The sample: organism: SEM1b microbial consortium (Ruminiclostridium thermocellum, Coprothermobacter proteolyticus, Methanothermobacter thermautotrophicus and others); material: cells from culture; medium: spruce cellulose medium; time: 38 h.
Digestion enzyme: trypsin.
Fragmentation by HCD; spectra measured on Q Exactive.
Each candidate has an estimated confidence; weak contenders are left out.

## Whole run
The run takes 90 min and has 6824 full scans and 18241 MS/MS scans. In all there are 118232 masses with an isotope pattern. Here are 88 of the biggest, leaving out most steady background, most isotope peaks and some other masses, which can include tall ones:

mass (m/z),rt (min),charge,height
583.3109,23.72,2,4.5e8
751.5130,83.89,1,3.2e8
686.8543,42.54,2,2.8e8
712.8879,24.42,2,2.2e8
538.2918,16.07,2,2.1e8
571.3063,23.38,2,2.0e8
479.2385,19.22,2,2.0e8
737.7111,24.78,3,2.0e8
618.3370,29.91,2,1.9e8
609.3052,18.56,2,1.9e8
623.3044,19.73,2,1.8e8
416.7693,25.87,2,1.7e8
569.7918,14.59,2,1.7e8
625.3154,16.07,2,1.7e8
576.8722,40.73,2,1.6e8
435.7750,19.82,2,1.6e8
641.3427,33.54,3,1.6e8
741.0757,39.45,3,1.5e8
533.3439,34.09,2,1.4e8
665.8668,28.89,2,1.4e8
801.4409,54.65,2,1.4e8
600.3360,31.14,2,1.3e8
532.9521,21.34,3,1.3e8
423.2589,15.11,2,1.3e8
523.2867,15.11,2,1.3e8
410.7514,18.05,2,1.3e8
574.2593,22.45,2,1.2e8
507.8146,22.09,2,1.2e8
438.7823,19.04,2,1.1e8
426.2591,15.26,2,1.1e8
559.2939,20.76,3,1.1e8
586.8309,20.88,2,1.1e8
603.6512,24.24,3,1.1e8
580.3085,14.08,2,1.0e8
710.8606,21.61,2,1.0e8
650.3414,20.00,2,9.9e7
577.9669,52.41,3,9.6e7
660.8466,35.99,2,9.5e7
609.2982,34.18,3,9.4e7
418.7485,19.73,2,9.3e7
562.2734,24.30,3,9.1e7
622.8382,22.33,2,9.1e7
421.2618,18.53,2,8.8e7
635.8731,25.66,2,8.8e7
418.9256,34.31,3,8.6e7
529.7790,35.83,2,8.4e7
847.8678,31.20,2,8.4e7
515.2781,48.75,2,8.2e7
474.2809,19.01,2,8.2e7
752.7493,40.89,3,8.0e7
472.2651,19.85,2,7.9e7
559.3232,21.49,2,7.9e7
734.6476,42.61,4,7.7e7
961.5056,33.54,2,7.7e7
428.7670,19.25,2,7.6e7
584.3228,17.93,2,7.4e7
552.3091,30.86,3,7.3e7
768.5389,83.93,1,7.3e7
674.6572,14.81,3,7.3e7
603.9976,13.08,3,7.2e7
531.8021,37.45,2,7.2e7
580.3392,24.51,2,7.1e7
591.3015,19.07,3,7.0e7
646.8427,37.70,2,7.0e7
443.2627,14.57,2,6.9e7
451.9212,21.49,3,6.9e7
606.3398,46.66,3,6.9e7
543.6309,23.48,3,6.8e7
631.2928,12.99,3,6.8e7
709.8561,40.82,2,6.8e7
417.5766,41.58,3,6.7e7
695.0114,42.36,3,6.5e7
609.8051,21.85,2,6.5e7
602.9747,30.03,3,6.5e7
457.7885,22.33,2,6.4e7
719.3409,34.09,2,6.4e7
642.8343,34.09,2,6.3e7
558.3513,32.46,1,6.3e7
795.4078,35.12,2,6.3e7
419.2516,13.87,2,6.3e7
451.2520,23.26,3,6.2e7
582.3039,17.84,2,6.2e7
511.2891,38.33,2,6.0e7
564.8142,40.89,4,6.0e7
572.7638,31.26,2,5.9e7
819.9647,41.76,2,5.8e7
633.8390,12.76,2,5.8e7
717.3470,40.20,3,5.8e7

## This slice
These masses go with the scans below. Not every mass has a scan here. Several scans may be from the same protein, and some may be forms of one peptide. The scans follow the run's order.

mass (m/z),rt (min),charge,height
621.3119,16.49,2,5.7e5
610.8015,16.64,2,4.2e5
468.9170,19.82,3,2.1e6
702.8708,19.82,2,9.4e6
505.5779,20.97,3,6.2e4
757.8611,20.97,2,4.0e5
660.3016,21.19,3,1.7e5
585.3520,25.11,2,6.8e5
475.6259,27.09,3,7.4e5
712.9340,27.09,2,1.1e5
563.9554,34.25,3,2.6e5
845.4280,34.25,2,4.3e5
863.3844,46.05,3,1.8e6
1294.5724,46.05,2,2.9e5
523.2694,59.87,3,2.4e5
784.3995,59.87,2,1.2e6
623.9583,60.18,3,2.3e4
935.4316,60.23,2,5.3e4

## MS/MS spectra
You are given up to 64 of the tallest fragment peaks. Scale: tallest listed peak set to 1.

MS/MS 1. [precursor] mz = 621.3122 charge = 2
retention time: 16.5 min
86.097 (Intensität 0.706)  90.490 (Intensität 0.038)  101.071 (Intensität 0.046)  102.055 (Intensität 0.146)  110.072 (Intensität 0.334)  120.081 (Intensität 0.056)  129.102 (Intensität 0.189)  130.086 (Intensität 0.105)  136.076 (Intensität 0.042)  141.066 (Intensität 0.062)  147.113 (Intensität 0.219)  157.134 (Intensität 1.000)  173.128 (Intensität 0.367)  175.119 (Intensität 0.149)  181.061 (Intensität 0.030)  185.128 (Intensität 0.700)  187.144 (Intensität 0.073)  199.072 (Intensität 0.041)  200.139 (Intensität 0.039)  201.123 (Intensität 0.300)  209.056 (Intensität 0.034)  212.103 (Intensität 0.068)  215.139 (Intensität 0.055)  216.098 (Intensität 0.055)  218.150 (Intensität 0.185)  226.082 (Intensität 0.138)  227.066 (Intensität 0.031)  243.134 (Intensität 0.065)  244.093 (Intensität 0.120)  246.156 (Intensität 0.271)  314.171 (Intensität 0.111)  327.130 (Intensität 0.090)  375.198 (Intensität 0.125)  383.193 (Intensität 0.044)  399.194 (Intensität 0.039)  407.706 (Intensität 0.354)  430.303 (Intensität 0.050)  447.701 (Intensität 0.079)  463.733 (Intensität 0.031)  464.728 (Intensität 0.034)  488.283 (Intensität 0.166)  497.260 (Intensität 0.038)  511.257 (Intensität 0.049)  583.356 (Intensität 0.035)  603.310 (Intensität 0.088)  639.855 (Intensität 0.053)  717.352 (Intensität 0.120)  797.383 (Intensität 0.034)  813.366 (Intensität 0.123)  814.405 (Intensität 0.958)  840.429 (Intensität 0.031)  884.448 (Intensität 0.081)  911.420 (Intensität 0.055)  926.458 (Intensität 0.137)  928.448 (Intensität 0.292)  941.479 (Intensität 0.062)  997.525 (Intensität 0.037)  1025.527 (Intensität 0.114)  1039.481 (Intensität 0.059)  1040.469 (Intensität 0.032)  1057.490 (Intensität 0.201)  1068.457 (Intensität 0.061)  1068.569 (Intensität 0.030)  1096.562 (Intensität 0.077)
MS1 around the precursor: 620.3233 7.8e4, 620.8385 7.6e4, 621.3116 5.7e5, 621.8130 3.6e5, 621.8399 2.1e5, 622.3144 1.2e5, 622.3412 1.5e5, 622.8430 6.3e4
Interpretation: ALENPNDIEAR, 99%
Ions assigned: {"y1 +R": 175.119, "y2 +A": 246.156, "y3 +E": 375.198, "y4 +I": 488.283, "y5 +D": 603.310, "y6 +N": 717.352, "y7 +P": 814.405, "y7²⁺": 407.706, "y8 +N": 928.448, "y8²⁺": 464.728, "y9 +E": 1057.490, "b2 +AL": 185.128, "b3 +E": 314.171, "y7-NH3": 797.383, "y7-NH3²⁺": 399.194, "y8-NH3": 911.420, "y9-H2O": 1039.481, "y9-NH3": 1040.469, "a2": 157.134, "int. NP": 212.103, "int. LE-CO": 215.139, "int. EN-CO": 216.098, "int. EN-H2O": 226.082, "int. LE": 243.134, "int. EN": 244.093, "int. PND": 327.130, "imm L/I": 86.097, "imm E": 102.055}

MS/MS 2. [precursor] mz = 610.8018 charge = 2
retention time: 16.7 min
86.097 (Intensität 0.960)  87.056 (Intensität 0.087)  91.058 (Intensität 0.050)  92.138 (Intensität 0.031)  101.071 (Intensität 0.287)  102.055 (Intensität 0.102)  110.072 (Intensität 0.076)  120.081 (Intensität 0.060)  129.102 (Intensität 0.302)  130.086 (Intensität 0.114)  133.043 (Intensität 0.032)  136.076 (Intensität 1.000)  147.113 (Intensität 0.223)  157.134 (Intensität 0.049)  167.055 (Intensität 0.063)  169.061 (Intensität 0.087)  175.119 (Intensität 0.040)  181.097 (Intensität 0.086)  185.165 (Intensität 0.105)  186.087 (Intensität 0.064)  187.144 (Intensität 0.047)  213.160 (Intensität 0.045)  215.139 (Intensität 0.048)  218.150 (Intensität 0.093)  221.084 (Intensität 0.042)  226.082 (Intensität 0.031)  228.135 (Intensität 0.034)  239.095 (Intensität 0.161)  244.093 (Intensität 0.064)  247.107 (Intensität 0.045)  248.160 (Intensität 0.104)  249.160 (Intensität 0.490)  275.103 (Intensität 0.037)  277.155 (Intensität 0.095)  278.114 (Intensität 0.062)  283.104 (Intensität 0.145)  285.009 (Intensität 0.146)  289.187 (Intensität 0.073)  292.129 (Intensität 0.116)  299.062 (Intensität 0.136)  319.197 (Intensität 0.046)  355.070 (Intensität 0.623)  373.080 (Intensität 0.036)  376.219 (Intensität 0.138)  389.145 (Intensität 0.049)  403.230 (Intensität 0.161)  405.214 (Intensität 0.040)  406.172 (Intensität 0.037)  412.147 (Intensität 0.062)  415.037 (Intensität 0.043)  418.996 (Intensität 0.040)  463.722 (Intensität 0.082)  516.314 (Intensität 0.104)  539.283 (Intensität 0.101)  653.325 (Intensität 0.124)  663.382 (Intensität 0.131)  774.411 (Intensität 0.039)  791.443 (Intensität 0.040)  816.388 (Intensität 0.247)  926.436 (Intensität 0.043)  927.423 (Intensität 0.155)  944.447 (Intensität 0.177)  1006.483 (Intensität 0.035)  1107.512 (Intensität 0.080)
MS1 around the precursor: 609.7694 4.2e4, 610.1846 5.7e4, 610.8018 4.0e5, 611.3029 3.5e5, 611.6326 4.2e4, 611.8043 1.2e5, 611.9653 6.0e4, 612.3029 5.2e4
Interpretation: IYQYNYGATK, 99%
Ions assigned: {"y1 +K": 147.113, "y2 +T": 248.160, "y3 +A": 319.197, "y4 +G": 376.219, "y5 +Y": 539.283, "y6 +N": 653.325, "y7 +Y": 816.388, "y8 +Q": 944.447, "y9 +Y": 1107.512, "b2 +IY": 277.155, "b3 +Q": 405.214, "y1-H2O": 129.102, "y1-NH3": 130.086, "y8-H2O": 926.436, "y8-NH3": 927.423, "y8-H2O²⁺": 463.722, "a2": 249.160, "int. YN": 278.114, "int. YQ": 292.129, "int. QYN": 406.172, "imm L/I": 86.097, "imm N": 87.056, "imm Q": 101.071, "imm Y": 136.076}

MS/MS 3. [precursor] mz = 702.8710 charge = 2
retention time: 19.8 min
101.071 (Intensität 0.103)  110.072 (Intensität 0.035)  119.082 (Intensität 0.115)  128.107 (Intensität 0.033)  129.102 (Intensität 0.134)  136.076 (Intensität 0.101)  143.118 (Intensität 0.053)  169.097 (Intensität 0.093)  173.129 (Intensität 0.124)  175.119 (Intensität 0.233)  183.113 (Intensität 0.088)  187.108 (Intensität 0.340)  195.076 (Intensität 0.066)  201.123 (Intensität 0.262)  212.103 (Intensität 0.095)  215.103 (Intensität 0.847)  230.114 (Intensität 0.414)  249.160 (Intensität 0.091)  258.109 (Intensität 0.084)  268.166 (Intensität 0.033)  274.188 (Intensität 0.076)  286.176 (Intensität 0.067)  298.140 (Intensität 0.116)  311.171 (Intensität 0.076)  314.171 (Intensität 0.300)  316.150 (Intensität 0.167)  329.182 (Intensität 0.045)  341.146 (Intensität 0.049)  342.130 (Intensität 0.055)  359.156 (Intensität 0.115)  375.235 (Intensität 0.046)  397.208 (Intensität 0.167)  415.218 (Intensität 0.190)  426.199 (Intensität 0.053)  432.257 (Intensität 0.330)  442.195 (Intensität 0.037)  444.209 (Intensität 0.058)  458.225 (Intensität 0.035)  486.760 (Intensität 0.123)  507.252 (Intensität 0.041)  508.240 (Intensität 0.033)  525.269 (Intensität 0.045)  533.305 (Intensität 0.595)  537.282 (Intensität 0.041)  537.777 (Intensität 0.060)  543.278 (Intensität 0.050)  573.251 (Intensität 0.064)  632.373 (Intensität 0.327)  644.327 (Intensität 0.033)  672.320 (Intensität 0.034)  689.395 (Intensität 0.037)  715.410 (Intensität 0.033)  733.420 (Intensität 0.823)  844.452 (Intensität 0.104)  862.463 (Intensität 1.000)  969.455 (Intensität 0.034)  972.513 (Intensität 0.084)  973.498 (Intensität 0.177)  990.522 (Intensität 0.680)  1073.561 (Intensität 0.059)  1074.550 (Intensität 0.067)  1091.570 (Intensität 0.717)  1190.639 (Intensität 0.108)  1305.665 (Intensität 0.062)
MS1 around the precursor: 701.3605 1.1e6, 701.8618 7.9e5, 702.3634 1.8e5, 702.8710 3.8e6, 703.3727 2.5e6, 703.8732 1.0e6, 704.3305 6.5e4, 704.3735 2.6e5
Interpretation: VDVTQETVTGTVR, 99%
Ions assigned: {"y1 +R": 175.119, "y2 +V": 274.188, "y3 +T": 375.235, "y4 +G": 432.257, "y5 +T": 533.305, "y6 +V": 632.373, "y7 +T": 733.420, "y8 +E": 862.463, "y9 +Q": 990.522, "y10 +T": 1091.570, "y11 +V": 1190.639, "y12 +D": 1305.665, "b2 +VD": 215.103, "b3 +V": 314.171, "b4 +T": 415.218, "b5 +Q": 543.278, "b6 +E": 672.320, "y7-H2O": 715.410, "y8-H2O": 844.452, "y9-H2O": 972.513, "y9-H2O²⁺": 486.760, "y10-H2O": 1073.561, "y10-NH3": 1074.550, "y10-H2O²⁺": 537.282, "y10-NH3²⁺": 537.777, "y12-H2O²⁺": 644.327, "b4-H2O": 397.208, "b5-H2O": 525.269, "a2": 187.108, "a3": 286.176, "int. VT-CO": 173.129, "int. VT-H2O": 183.113, "int. VT": 201.123, "int. TQ-H2O": 212.103, "int. TQ": 230.114, "int. QE": 258.109, "int. DVT-H2O": 298.140, "int. VTQ-H2O": 311.171, "int. DVT": 316.150, "int. VTQ": 329.182, "int. TQE-H2O": 341.146, "int. TQE": 359.156, "int. DVTQ": 444.209, "int. VTQE": 458.225, "imm Q": 101.071}

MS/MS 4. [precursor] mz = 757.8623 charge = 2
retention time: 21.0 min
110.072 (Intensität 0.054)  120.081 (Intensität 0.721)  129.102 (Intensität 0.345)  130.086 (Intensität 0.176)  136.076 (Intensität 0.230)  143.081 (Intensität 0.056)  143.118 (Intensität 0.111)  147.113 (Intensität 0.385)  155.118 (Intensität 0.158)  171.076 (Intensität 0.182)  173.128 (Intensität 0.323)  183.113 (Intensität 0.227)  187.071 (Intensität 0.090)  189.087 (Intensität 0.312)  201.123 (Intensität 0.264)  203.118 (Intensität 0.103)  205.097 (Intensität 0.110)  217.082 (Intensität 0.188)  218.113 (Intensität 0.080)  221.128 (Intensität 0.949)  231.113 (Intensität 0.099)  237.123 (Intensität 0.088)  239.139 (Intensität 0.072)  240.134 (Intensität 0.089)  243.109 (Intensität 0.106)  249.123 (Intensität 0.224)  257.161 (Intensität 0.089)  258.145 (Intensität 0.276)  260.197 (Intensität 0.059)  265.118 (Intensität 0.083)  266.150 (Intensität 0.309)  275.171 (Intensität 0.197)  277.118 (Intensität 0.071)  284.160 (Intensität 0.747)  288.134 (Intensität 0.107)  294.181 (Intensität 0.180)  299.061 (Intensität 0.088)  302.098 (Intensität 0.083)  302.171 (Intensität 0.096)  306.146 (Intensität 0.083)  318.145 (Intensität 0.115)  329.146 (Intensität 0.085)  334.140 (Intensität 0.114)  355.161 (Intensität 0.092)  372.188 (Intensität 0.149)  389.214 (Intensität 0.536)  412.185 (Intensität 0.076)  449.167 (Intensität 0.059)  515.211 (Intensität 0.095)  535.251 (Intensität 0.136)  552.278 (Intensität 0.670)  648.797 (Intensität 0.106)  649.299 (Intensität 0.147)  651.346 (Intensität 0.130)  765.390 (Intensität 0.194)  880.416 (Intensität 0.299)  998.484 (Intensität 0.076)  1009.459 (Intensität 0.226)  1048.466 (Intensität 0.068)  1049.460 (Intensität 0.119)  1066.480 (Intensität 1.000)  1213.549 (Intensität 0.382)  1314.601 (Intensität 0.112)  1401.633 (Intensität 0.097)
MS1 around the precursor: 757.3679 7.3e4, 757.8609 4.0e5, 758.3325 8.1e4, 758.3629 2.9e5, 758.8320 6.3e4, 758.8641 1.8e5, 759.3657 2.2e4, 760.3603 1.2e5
Interpretation: LSTFGEDNVYNQK, 99%
Ions assigned: {"y1 +K": 147.113, "y2 +Q": 275.171, "y3 +N": 389.214, "y4 +Y": 552.278, "y5 +V": 651.346, "y6 +N": 765.390, "y7 +D": 880.416, "y8 +E": 1009.459, "y9 +G": 1066.480, "y10 +F": 1213.549, "y11 +T": 1314.601, "y12 +S": 1401.633, "b2 +LS": 201.123, "b3 +T": 302.171, "y1-H2O": 129.102, "y1-NH3": 130.086, "y2-H2O": 257.161, "y2-NH3": 258.145, "y3-NH3": 372.188, "y4-NH3": 535.251, "y9-H2O": 1048.466, "y9-NH3": 1049.460, "y11-H2O²⁺": 648.797, "b2-H2O": 183.113, "b3-H2O": 284.160, "a2": 173.128, "int. ST-H2O": 171.076, "int. GE": 187.071, "int. ST": 189.087, "int. FG": 205.097, "int. TF-CO": 221.128, "int. TF-H2O": 231.113, "int. NQ": 243.109, "int. TF": 249.123, "int. TFG-H2O": 288.134, "int. GED": 302.098, "int. TFG": 306.146, "int. DNV": 329.146, "int. FGE": 334.140, "int. FGED": 449.167, "imm F": 120.081, "imm Y": 136.076, "y11-H2O²⁺ isotope": 649.299}

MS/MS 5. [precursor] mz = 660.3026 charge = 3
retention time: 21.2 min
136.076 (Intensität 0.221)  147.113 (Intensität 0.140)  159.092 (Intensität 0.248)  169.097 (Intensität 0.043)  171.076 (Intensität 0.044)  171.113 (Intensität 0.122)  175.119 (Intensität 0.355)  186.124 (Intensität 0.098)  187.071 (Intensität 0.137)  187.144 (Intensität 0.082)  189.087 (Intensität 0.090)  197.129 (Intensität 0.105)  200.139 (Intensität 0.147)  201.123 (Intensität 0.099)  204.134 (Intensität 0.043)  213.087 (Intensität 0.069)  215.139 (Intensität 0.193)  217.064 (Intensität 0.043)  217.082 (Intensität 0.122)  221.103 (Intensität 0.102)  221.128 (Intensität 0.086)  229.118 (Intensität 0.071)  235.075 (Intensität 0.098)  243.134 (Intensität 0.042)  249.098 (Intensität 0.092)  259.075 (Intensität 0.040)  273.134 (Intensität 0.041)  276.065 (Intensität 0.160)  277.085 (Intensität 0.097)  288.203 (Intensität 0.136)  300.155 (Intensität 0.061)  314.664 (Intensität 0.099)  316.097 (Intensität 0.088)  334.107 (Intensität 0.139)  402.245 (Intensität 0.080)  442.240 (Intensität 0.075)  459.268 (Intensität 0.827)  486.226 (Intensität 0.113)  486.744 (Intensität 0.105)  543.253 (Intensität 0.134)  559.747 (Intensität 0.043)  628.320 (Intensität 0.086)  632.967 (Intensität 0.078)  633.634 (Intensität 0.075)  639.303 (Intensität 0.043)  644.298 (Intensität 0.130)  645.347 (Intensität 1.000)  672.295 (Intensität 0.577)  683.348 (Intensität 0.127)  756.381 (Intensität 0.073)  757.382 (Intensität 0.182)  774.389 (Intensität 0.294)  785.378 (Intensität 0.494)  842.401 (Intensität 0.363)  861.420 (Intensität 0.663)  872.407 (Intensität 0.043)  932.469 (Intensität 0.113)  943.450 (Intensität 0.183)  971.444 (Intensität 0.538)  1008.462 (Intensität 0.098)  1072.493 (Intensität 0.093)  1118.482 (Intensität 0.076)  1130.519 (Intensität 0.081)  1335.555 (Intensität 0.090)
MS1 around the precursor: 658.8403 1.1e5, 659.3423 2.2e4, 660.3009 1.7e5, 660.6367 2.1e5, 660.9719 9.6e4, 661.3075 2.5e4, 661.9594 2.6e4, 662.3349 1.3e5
Interpretation: AERGEELGEM[Oxidation]SEWGNIR, 50% / AERGEEIGEM[Oxidation]SEWGNIR, 50%
The I/L forms fit the peaks equally well.
Ions assigned under the best match: {"y1 +R": 175.119, "y2 +I": 288.203, "y3 +N": 402.245, "y4 +G": 459.268, "y5 +W": 645.347, "y6 +E": 774.389, "y7 +S": 861.420, "y8 +M[Oxidation]": 1008.462, "b5": 543.253, "b6 +E": 672.295, "b7 +L": 785.378, "b8 +G": 842.401, "b9 +E": 971.444, "b9²⁺": 486.226, "b10 +M[Oxidation]": 1118.482, "b10²⁺": 559.747, "y4-NH3": 442.240, "y5-NH3": 628.320, "y5-NH3²⁺": 314.664, "y6-H2O": 756.381, "y10-CH4SO": 1130.519, "a6": 644.298, "a7": 757.382, "a9": 943.450, "int. LG": 171.113, "int. GE": 187.071, "int. SE-CO": 189.087, "int. EL-CO": 215.139, "int. M[Oxidation]S-H2O": 217.064, "int. SE": 217.082, "int. M[Oxidation]S": 235.075, "int. EL": 243.134, "int. EM[Oxidation]-H2O": 259.075, "int. EM[Oxidation]": 277.085, "int. ELG": 300.155, "int. GEM[Oxidation]-H2O": 316.097, "int. GEM[Oxidation]": 334.107, "imm W": 159.092}

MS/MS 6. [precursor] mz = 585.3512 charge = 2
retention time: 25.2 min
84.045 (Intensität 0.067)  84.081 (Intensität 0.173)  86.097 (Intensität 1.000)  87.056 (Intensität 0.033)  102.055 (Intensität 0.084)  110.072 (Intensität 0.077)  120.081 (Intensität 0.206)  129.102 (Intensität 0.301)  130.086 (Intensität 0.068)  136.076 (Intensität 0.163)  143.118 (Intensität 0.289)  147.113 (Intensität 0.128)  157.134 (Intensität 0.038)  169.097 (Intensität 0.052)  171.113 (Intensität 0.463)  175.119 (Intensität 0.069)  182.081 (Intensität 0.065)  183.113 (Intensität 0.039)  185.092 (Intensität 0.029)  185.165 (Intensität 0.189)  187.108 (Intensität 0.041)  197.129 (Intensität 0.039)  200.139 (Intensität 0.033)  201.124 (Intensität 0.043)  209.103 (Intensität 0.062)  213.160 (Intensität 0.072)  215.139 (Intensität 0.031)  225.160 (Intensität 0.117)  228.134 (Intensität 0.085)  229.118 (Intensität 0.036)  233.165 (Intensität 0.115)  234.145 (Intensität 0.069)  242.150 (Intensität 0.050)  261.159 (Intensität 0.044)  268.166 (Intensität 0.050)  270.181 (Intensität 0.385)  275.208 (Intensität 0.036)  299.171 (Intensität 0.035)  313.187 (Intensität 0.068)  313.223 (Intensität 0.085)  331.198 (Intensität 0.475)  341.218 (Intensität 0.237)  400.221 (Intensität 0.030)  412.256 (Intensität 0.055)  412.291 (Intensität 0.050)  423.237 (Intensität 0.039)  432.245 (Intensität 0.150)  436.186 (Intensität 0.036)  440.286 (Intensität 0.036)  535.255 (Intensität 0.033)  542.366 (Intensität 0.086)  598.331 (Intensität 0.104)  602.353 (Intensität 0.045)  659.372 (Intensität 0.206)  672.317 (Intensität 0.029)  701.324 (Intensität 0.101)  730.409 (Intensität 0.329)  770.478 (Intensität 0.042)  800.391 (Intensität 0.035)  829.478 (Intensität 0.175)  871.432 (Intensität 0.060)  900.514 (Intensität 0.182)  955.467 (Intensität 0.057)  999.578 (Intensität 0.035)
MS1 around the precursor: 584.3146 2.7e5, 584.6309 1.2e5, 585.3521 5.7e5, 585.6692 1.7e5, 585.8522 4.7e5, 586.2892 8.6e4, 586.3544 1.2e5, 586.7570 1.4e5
Interpretation: GLVAVAGGITPSK, 99%
Ions assigned: {"y1 +K": 147.113, "y2 +S": 234.145, "y3 +P": 331.198, "y4 +T": 432.245, "y6 +GI": 602.353, "y7 +G": 659.372, "y8 +A": 730.409, "y9 +V": 829.478, "y10 +A": 900.514, "y11 +V": 999.578, "b2 +GL": 171.113, "b3 +V": 270.181, "b4 +A": 341.218, "b5 +V": 440.286, "y1-H2O": 129.102, "y1-NH3": 130.086, "y3-H2O": 313.187, "a2": 143.118, "a4": 313.223, "a5": 412.291, "int. PS": 185.092, "int. LV-CO": 185.165, "int. IT-H2O": 197.129, "int. LV": 213.160, "int. IT": 215.139, "int. VAG": 228.134, "int. AVA": 242.150, "int. AVAG": 299.171, "imm K-NH3": 84.081, "imm L/I": 86.097}

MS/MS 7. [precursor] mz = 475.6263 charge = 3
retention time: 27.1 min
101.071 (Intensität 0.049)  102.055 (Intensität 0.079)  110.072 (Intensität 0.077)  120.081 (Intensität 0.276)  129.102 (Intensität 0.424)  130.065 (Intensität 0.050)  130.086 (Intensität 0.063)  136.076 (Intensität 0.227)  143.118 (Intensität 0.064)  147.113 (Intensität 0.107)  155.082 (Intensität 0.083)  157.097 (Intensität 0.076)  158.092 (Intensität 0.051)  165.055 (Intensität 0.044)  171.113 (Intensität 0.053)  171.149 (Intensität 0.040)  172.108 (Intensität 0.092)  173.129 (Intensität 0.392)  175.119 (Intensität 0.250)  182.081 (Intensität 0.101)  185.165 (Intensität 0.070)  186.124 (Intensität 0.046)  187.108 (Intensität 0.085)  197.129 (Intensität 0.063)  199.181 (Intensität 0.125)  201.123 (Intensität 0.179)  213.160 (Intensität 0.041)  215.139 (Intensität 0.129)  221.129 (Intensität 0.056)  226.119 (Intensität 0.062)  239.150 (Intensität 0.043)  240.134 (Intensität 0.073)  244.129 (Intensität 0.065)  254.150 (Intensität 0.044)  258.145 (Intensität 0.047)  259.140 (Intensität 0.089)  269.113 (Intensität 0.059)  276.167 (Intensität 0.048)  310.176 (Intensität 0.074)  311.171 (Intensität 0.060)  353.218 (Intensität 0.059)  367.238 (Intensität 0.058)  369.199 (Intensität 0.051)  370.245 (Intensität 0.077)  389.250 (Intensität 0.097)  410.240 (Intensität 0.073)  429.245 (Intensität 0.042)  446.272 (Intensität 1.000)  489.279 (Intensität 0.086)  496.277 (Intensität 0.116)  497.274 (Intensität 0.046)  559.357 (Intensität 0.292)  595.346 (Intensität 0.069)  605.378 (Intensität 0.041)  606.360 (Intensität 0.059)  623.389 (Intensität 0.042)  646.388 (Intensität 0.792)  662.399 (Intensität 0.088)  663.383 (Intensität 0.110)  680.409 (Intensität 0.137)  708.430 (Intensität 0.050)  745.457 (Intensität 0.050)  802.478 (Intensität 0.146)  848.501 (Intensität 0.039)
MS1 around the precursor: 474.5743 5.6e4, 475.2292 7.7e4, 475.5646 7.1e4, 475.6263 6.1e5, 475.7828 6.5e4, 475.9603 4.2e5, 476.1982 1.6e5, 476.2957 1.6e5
Interpretation: QKLPGVGVSIGLTR, 99%
Ions assigned: {"y1 +R": 175.119, "y2 +T": 276.167, "y3 +L": 389.250, "y4 +G": 446.272, "y5 +I": 559.357, "y6 +S": 646.388, "y7 +V": 745.457, "y8 +G": 802.478, "b3 +QKL": 370.245, "b6 +PGV": 623.389, "b7 +G": 680.409, "y1-NH3": 158.092, "y2-NH3": 259.140, "y3-H2O²⁺": 186.124, "y4-NH3": 429.245, "b2-H2O": 239.150, "b2-NH3": 240.134, "b2-H2O²⁺": 120.081, "b3-NH3": 353.218, "b5-NH3²⁺": 254.150, "b6-H2O": 605.378, "b6-NH3": 606.360, "b7-H2O": 662.399, "b7-NH3": 663.383, "b9-H2O": 848.501, "a1": 101.071, "int. GV-CO": 129.102, "int. IG-CO": 143.118, "int. PG": 155.082, "int. GV": 157.097, "int. IG": 171.113, "int. SI-CO": 173.129, "int. VS": 187.108, "int. LT-H2O": 197.129, "int. SI": 201.123, "int. LT": 215.139, "int. GVS-H2O": 226.119, "int. GVS": 244.129, "int. SIG": 258.145, "int. PGVG": 311.171, "int. PGVGV": 410.240, "int. PGVGVS": 497.274}

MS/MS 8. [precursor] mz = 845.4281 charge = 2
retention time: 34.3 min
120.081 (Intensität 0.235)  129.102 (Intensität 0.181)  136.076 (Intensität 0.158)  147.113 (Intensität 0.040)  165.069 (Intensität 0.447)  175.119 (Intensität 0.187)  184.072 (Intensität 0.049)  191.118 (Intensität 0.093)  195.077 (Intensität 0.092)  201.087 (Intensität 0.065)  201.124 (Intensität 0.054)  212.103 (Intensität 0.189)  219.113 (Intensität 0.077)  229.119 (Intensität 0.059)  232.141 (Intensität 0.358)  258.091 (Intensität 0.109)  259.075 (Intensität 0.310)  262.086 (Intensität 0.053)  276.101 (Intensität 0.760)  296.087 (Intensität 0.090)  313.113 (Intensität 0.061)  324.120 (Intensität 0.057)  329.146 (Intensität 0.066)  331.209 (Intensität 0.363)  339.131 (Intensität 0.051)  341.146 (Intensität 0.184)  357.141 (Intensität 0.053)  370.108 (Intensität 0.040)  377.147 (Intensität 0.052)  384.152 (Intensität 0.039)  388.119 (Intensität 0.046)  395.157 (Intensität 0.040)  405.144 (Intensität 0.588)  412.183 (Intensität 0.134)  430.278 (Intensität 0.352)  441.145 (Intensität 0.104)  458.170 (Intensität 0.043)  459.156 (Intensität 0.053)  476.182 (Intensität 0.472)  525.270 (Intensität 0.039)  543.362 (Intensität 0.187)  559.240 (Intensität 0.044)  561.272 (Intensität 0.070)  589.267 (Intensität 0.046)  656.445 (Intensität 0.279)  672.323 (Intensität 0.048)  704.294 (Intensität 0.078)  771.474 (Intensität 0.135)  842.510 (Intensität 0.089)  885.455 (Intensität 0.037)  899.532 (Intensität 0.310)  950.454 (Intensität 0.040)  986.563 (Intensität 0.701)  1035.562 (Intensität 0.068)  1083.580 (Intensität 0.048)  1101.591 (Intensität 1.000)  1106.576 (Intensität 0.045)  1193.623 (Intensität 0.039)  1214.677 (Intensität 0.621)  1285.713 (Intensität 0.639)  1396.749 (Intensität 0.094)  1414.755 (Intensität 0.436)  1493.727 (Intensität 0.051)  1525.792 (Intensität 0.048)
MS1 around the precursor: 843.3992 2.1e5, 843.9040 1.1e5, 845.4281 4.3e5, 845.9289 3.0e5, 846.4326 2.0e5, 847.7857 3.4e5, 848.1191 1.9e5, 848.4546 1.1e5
Interpretation: M[Oxidation]QEALDSGADIIVVGR, 99%
Ions assigned: {"y1 +R": 175.119, "y2 +G": 232.141, "y3 +V": 331.209, "y4 +V": 430.278, "y5 +I": 543.362, "y6 +I": 656.445, "y7 +D": 771.474, "y8 +A": 842.510, "y9 +G": 899.532, "y10 +S": 986.563, "y11 +D": 1101.591, "y12 +L": 1214.677, "y13 +A": 1285.713, "y14 +E": 1414.755, "b2 +M[Oxidation]Q": 276.101, "b3 +E": 405.144, "b4 +A": 476.182, "b5 +L": 589.267, "b6 +D": 704.294, "y11-H2O": 1083.580, "y14-H2O": 1396.749, "y15-NH3": 1525.792, "b2-CH4SO": 212.103, "b2-H2O": 258.091, "b2-NH3": 259.075, "b3-CH4SO": 341.146, "b3-NH3": 388.119, "b4-CH4SO": 412.183, "b4-H2O": 458.170, "b4-NH3": 459.156, "b5-CH4SO": 525.270, "a3": 377.147, "a5": 561.272, "int. EA": 201.087, "int. LD-CO": 201.124, "int. LD": 229.119, "int. QEA": 329.146}

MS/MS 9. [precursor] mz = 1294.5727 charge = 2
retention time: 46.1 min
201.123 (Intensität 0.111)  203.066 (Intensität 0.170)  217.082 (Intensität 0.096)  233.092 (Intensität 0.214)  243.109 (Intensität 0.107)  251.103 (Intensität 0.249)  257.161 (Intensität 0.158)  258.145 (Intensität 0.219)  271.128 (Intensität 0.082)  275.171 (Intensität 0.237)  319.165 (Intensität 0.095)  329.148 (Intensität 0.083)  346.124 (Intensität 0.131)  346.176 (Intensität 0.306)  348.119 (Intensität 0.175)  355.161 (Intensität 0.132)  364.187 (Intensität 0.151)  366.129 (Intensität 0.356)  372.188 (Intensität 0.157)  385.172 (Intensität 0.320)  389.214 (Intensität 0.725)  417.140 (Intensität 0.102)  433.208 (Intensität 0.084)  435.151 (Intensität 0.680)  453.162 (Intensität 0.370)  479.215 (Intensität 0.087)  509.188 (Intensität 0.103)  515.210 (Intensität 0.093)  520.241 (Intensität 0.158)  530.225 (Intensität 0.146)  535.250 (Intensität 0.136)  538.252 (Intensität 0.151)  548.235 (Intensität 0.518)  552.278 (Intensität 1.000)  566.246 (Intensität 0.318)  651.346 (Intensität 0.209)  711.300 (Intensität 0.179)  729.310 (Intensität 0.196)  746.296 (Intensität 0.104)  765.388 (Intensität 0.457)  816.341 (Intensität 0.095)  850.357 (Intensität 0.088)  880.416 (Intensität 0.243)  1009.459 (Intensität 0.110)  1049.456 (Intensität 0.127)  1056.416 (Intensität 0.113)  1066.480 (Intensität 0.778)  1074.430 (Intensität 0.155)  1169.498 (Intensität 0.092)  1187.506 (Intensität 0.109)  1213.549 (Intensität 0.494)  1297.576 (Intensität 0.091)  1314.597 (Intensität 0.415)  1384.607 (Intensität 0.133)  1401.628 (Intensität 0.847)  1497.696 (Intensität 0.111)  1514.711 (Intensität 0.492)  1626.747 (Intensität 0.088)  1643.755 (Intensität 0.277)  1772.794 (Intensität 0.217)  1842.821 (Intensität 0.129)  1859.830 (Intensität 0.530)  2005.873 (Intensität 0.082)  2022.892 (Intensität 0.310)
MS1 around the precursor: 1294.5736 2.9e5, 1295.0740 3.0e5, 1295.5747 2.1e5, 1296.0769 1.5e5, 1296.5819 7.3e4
Relative to scan 4, this peptide measures about 1073.42 Da heavier. Shared peaks include that scan's y5, y6, y7, y8, y9, y10, y11 and y12.
Interpretation: SDYSLYSEELSTFGEDNVYNQK, 99%
Ions assigned: {"y2 +QK": 275.171, "y3 +N": 389.214, "y4 +Y": 552.278, "y5 +V": 651.346, "y6 +N": 765.388, "y7 +D": 880.416, "y8 +E": 1009.459, "y9 +G": 1066.480, "y10 +F": 1213.549, "y11 +T": 1314.597, "y12 +S": 1401.628, "y13 +L": 1514.711, "y14 +E": 1643.755, "y15 +E": 1772.794, "y16 +S": 1859.830, "y17 +Y": 2022.892, "b2 +SD": 203.066, "b3 +Y": 366.129, "b4 +S": 453.162, "b5 +L": 566.246, "b6 +Y": 729.310, "b7 +S": 816.341, "b9 +EE": 1074.430, "b10 +L": 1187.506, "y2-H2O": 257.161, "y2-NH3": 258.145, "y3-NH3": 372.188, "y4-NH3": 535.250, "y9-NH3": 1049.456, "y11-NH3": 1297.576, "y12-NH3": 1384.607, "y13-NH3": 1497.696, "y17-NH3": 2005.873, "b3-H2O": 348.119, "b4-H2O": 435.151, "b5-H2O": 548.235, "b6-H2O": 711.300, "b9-H2O": 1056.416, "b10-H2O": 1169.498, "a5": 538.252, "int. SL": 201.123, "int. SE": 217.082, "int. YS-H2O": 233.092, "int. NQ": 243.109, "int. YS": 251.103, "int. DNV": 329.148, "int. SEE": 346.124, "int. YSL-H2O": 346.176, "int. YSL": 364.187, "int. DYSL": 479.215, "int. YSEE": 509.188}

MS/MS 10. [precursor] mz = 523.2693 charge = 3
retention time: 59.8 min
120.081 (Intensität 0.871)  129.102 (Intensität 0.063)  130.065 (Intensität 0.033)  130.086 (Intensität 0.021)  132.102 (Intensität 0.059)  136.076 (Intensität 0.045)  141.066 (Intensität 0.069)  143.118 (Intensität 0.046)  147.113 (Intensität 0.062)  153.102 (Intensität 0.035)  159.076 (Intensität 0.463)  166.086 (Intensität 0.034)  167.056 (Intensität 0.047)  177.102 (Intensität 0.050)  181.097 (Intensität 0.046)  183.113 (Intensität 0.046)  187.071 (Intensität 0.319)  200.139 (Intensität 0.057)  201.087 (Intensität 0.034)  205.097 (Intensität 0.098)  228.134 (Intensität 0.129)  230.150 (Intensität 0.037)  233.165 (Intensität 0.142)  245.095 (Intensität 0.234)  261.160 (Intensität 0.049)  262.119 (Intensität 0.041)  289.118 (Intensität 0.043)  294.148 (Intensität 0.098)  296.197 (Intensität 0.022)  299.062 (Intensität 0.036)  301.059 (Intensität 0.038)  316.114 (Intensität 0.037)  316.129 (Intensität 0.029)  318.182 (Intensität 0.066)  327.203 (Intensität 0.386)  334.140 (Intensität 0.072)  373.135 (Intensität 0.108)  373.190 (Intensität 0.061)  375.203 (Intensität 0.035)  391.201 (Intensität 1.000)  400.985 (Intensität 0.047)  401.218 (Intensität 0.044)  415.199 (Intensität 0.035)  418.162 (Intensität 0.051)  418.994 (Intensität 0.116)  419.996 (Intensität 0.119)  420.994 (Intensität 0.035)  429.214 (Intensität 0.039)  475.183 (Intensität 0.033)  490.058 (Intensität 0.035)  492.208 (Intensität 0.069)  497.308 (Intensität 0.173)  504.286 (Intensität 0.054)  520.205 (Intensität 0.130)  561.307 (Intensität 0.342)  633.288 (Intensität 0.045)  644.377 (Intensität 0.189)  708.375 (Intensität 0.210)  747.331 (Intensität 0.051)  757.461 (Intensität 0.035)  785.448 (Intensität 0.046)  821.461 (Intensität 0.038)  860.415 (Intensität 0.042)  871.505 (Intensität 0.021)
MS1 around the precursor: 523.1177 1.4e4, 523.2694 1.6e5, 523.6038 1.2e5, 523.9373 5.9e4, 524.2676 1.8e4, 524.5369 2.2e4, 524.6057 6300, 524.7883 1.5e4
Interpretation: DAEGFINLFGLPM[Oxidation]K, 99%
Ions assigned: {"y1 +K": 147.113, "y2 +M[Oxidation]": 294.148, "y3 +P": 391.201, "y4 +L": 504.286, "y5 +G": 561.307, "y6 +F": 708.375, "y7 +L": 821.461, "b2 +DA": 187.071, "b3 +E": 316.114, "b4 +G": 373.135, "b5 +F": 520.205, "b6 +I": 633.288, "b7 +N": 747.331, "b8 +L": 860.415, "y1-H2O": 129.102, "y1-NH3": 130.086, "y2-CH4SO": 230.150, "y3-CH4SO": 327.203, "y3-H2O": 373.190, "y5-CH4SO": 497.308, "y6-CH4SO": 644.377, "y7-CH4SO": 757.461, "y8-CH4SO": 871.505, "a2": 159.076, "a5": 492.208, "int. GF-CO": 177.102, "int. IN-CO": 200.139, "int. AE": 201.087, "int. GF": 205.097, "int. IN": 228.134, "int. FI-CO": 233.165, "int. PM[Oxidation]": 245.095, "int. FI": 261.160, "int. EGF-H2O": 316.129, "int. GFI": 318.182, "int. EGF": 334.140, "int. FIN": 375.203, "int. GLPM[Oxidation]": 415.199, "imm F": 120.081}

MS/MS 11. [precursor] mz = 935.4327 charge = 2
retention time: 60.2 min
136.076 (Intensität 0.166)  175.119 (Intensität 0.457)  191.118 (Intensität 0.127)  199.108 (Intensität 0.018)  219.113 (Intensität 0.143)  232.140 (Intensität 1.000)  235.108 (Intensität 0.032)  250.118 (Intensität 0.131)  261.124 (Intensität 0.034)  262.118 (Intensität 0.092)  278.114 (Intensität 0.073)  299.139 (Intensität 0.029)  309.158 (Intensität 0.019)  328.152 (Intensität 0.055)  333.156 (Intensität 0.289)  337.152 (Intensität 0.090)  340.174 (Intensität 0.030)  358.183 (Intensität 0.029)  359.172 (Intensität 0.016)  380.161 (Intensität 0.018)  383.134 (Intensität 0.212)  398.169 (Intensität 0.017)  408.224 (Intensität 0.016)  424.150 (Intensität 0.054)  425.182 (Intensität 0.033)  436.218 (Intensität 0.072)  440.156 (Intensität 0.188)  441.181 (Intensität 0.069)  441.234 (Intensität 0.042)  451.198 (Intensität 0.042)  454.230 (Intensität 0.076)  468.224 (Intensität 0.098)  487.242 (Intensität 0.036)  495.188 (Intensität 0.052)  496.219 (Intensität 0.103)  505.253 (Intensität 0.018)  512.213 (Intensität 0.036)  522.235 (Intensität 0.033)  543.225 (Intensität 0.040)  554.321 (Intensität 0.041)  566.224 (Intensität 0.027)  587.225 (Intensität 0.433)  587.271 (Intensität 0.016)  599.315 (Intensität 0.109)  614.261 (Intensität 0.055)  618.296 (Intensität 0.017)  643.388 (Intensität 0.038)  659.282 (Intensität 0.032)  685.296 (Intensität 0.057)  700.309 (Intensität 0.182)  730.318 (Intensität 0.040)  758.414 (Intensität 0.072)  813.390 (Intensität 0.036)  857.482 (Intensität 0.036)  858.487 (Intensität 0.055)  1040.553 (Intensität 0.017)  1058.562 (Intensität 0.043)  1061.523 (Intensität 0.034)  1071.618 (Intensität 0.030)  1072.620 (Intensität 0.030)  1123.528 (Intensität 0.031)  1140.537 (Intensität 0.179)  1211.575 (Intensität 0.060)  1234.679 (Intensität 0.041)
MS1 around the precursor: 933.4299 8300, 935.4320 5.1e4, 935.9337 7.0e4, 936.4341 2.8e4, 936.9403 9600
Interpretation: AFNYYAPTEIIFGC[Trioxidation]GR, 90%
Ions assigned: {"y1 +R": 175.119, "y2 +G": 232.140, "y3 +C[Trioxidation]": 383.134, "y4 +G": 440.156, "y5 +F": 587.225, "y6 +I": 700.309, "y7 +I": 813.390, "y10 +PTE": 1140.537, "y11 +A": 1211.575, "b2 +AF": 219.113, "b3 +N": 333.156, "b4 +Y": 496.219, "b5 +Y": 659.282, "b6 +A": 730.318, "a2": 191.118, "a4": 468.224, "int. PT": 199.108, "int. YA": 235.108, "int. NY-CO": 250.118, "int. FN": 262.118, "int. NY": 278.114, "int. PTE": 328.152, "int. YYA": 398.169, "int. FNY": 425.182, "int. PTEI": 441.234, "int. NYYA": 512.213, "int. PTEII": 554.321, "imm Y": 136.076}

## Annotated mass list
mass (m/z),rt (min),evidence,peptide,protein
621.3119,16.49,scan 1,ALENPNDIEAR,Iron-containing alcohol dehydrogenase (A3DCF3)
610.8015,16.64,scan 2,IYQYNYGATK,fae-hps
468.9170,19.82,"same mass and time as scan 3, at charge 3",VDVTQETVTGTVR,argG
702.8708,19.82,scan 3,VDVTQETVTGTVR,argG
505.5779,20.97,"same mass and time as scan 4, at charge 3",LSTFGEDNVYNQK,argG
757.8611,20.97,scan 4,LSTFGEDNVYNQK,argG
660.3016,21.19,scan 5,AERGEELGEM[Oxidation]SEWGNIR (I or L uncertain),fae-hps
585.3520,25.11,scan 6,GLVAVAGGITPSK,fae-hps
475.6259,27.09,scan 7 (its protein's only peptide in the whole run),QKLPGVGVSIGLTR,hisS (rests on one peptide)
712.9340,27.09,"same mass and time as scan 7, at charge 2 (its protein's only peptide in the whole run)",QKLPGVGVSIGLTR,hisS (rests on one peptide)
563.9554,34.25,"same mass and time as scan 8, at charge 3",M[Oxidation]QEALDSGADIIVVGR,fae-hps
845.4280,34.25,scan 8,M[Oxidation]QEALDSGADIIVVGR,fae-hps
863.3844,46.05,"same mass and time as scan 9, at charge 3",SDYSLYSEELSTFGEDNVYNQK,argG
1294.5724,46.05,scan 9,SDYSLYSEELSTFGEDNVYNQK,argG
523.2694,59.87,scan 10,DAEGFINLFGLPM[Oxidation]K,argG
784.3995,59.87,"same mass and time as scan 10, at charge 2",DAEGFINLFGLPM[Oxidation]K,argG
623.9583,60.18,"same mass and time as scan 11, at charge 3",AFNYYAPTEIIFGC[Trioxidation]GR,Iron-containing alcohol dehydrogenase (A3DCF3)
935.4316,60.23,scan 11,AFNYYAPTEIIFGC[Trioxidation]GR,Iron-containing alcohol dehydrogenase (A3DCF3)

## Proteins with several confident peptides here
- Scans 1 and 11: 2 peptides of Iron-containing alcohol dehydrogenase (Cthe_0394, A3DCF3, Acetivibrio thermocellus). These scans cover residues 3-18 and 231-241 of its 389 residues.
- Scans 2, 5, 6 and 8: 4 peptides of Bifunctional enzyme Fae/Hps (fae-hps, O27518, Methanothermobacter thermautotrophicus). These scans cover residues 125-134, 316-332 and 342-370 of its 406 residues.
- Scans 3, 4, 9 and 10: 4 peptides of Argininosuccinate synthase (argG, A3DBU1, Acetivibrio thermocellus). These scans cover residues 331-343 and 358-393 of its 405 residues.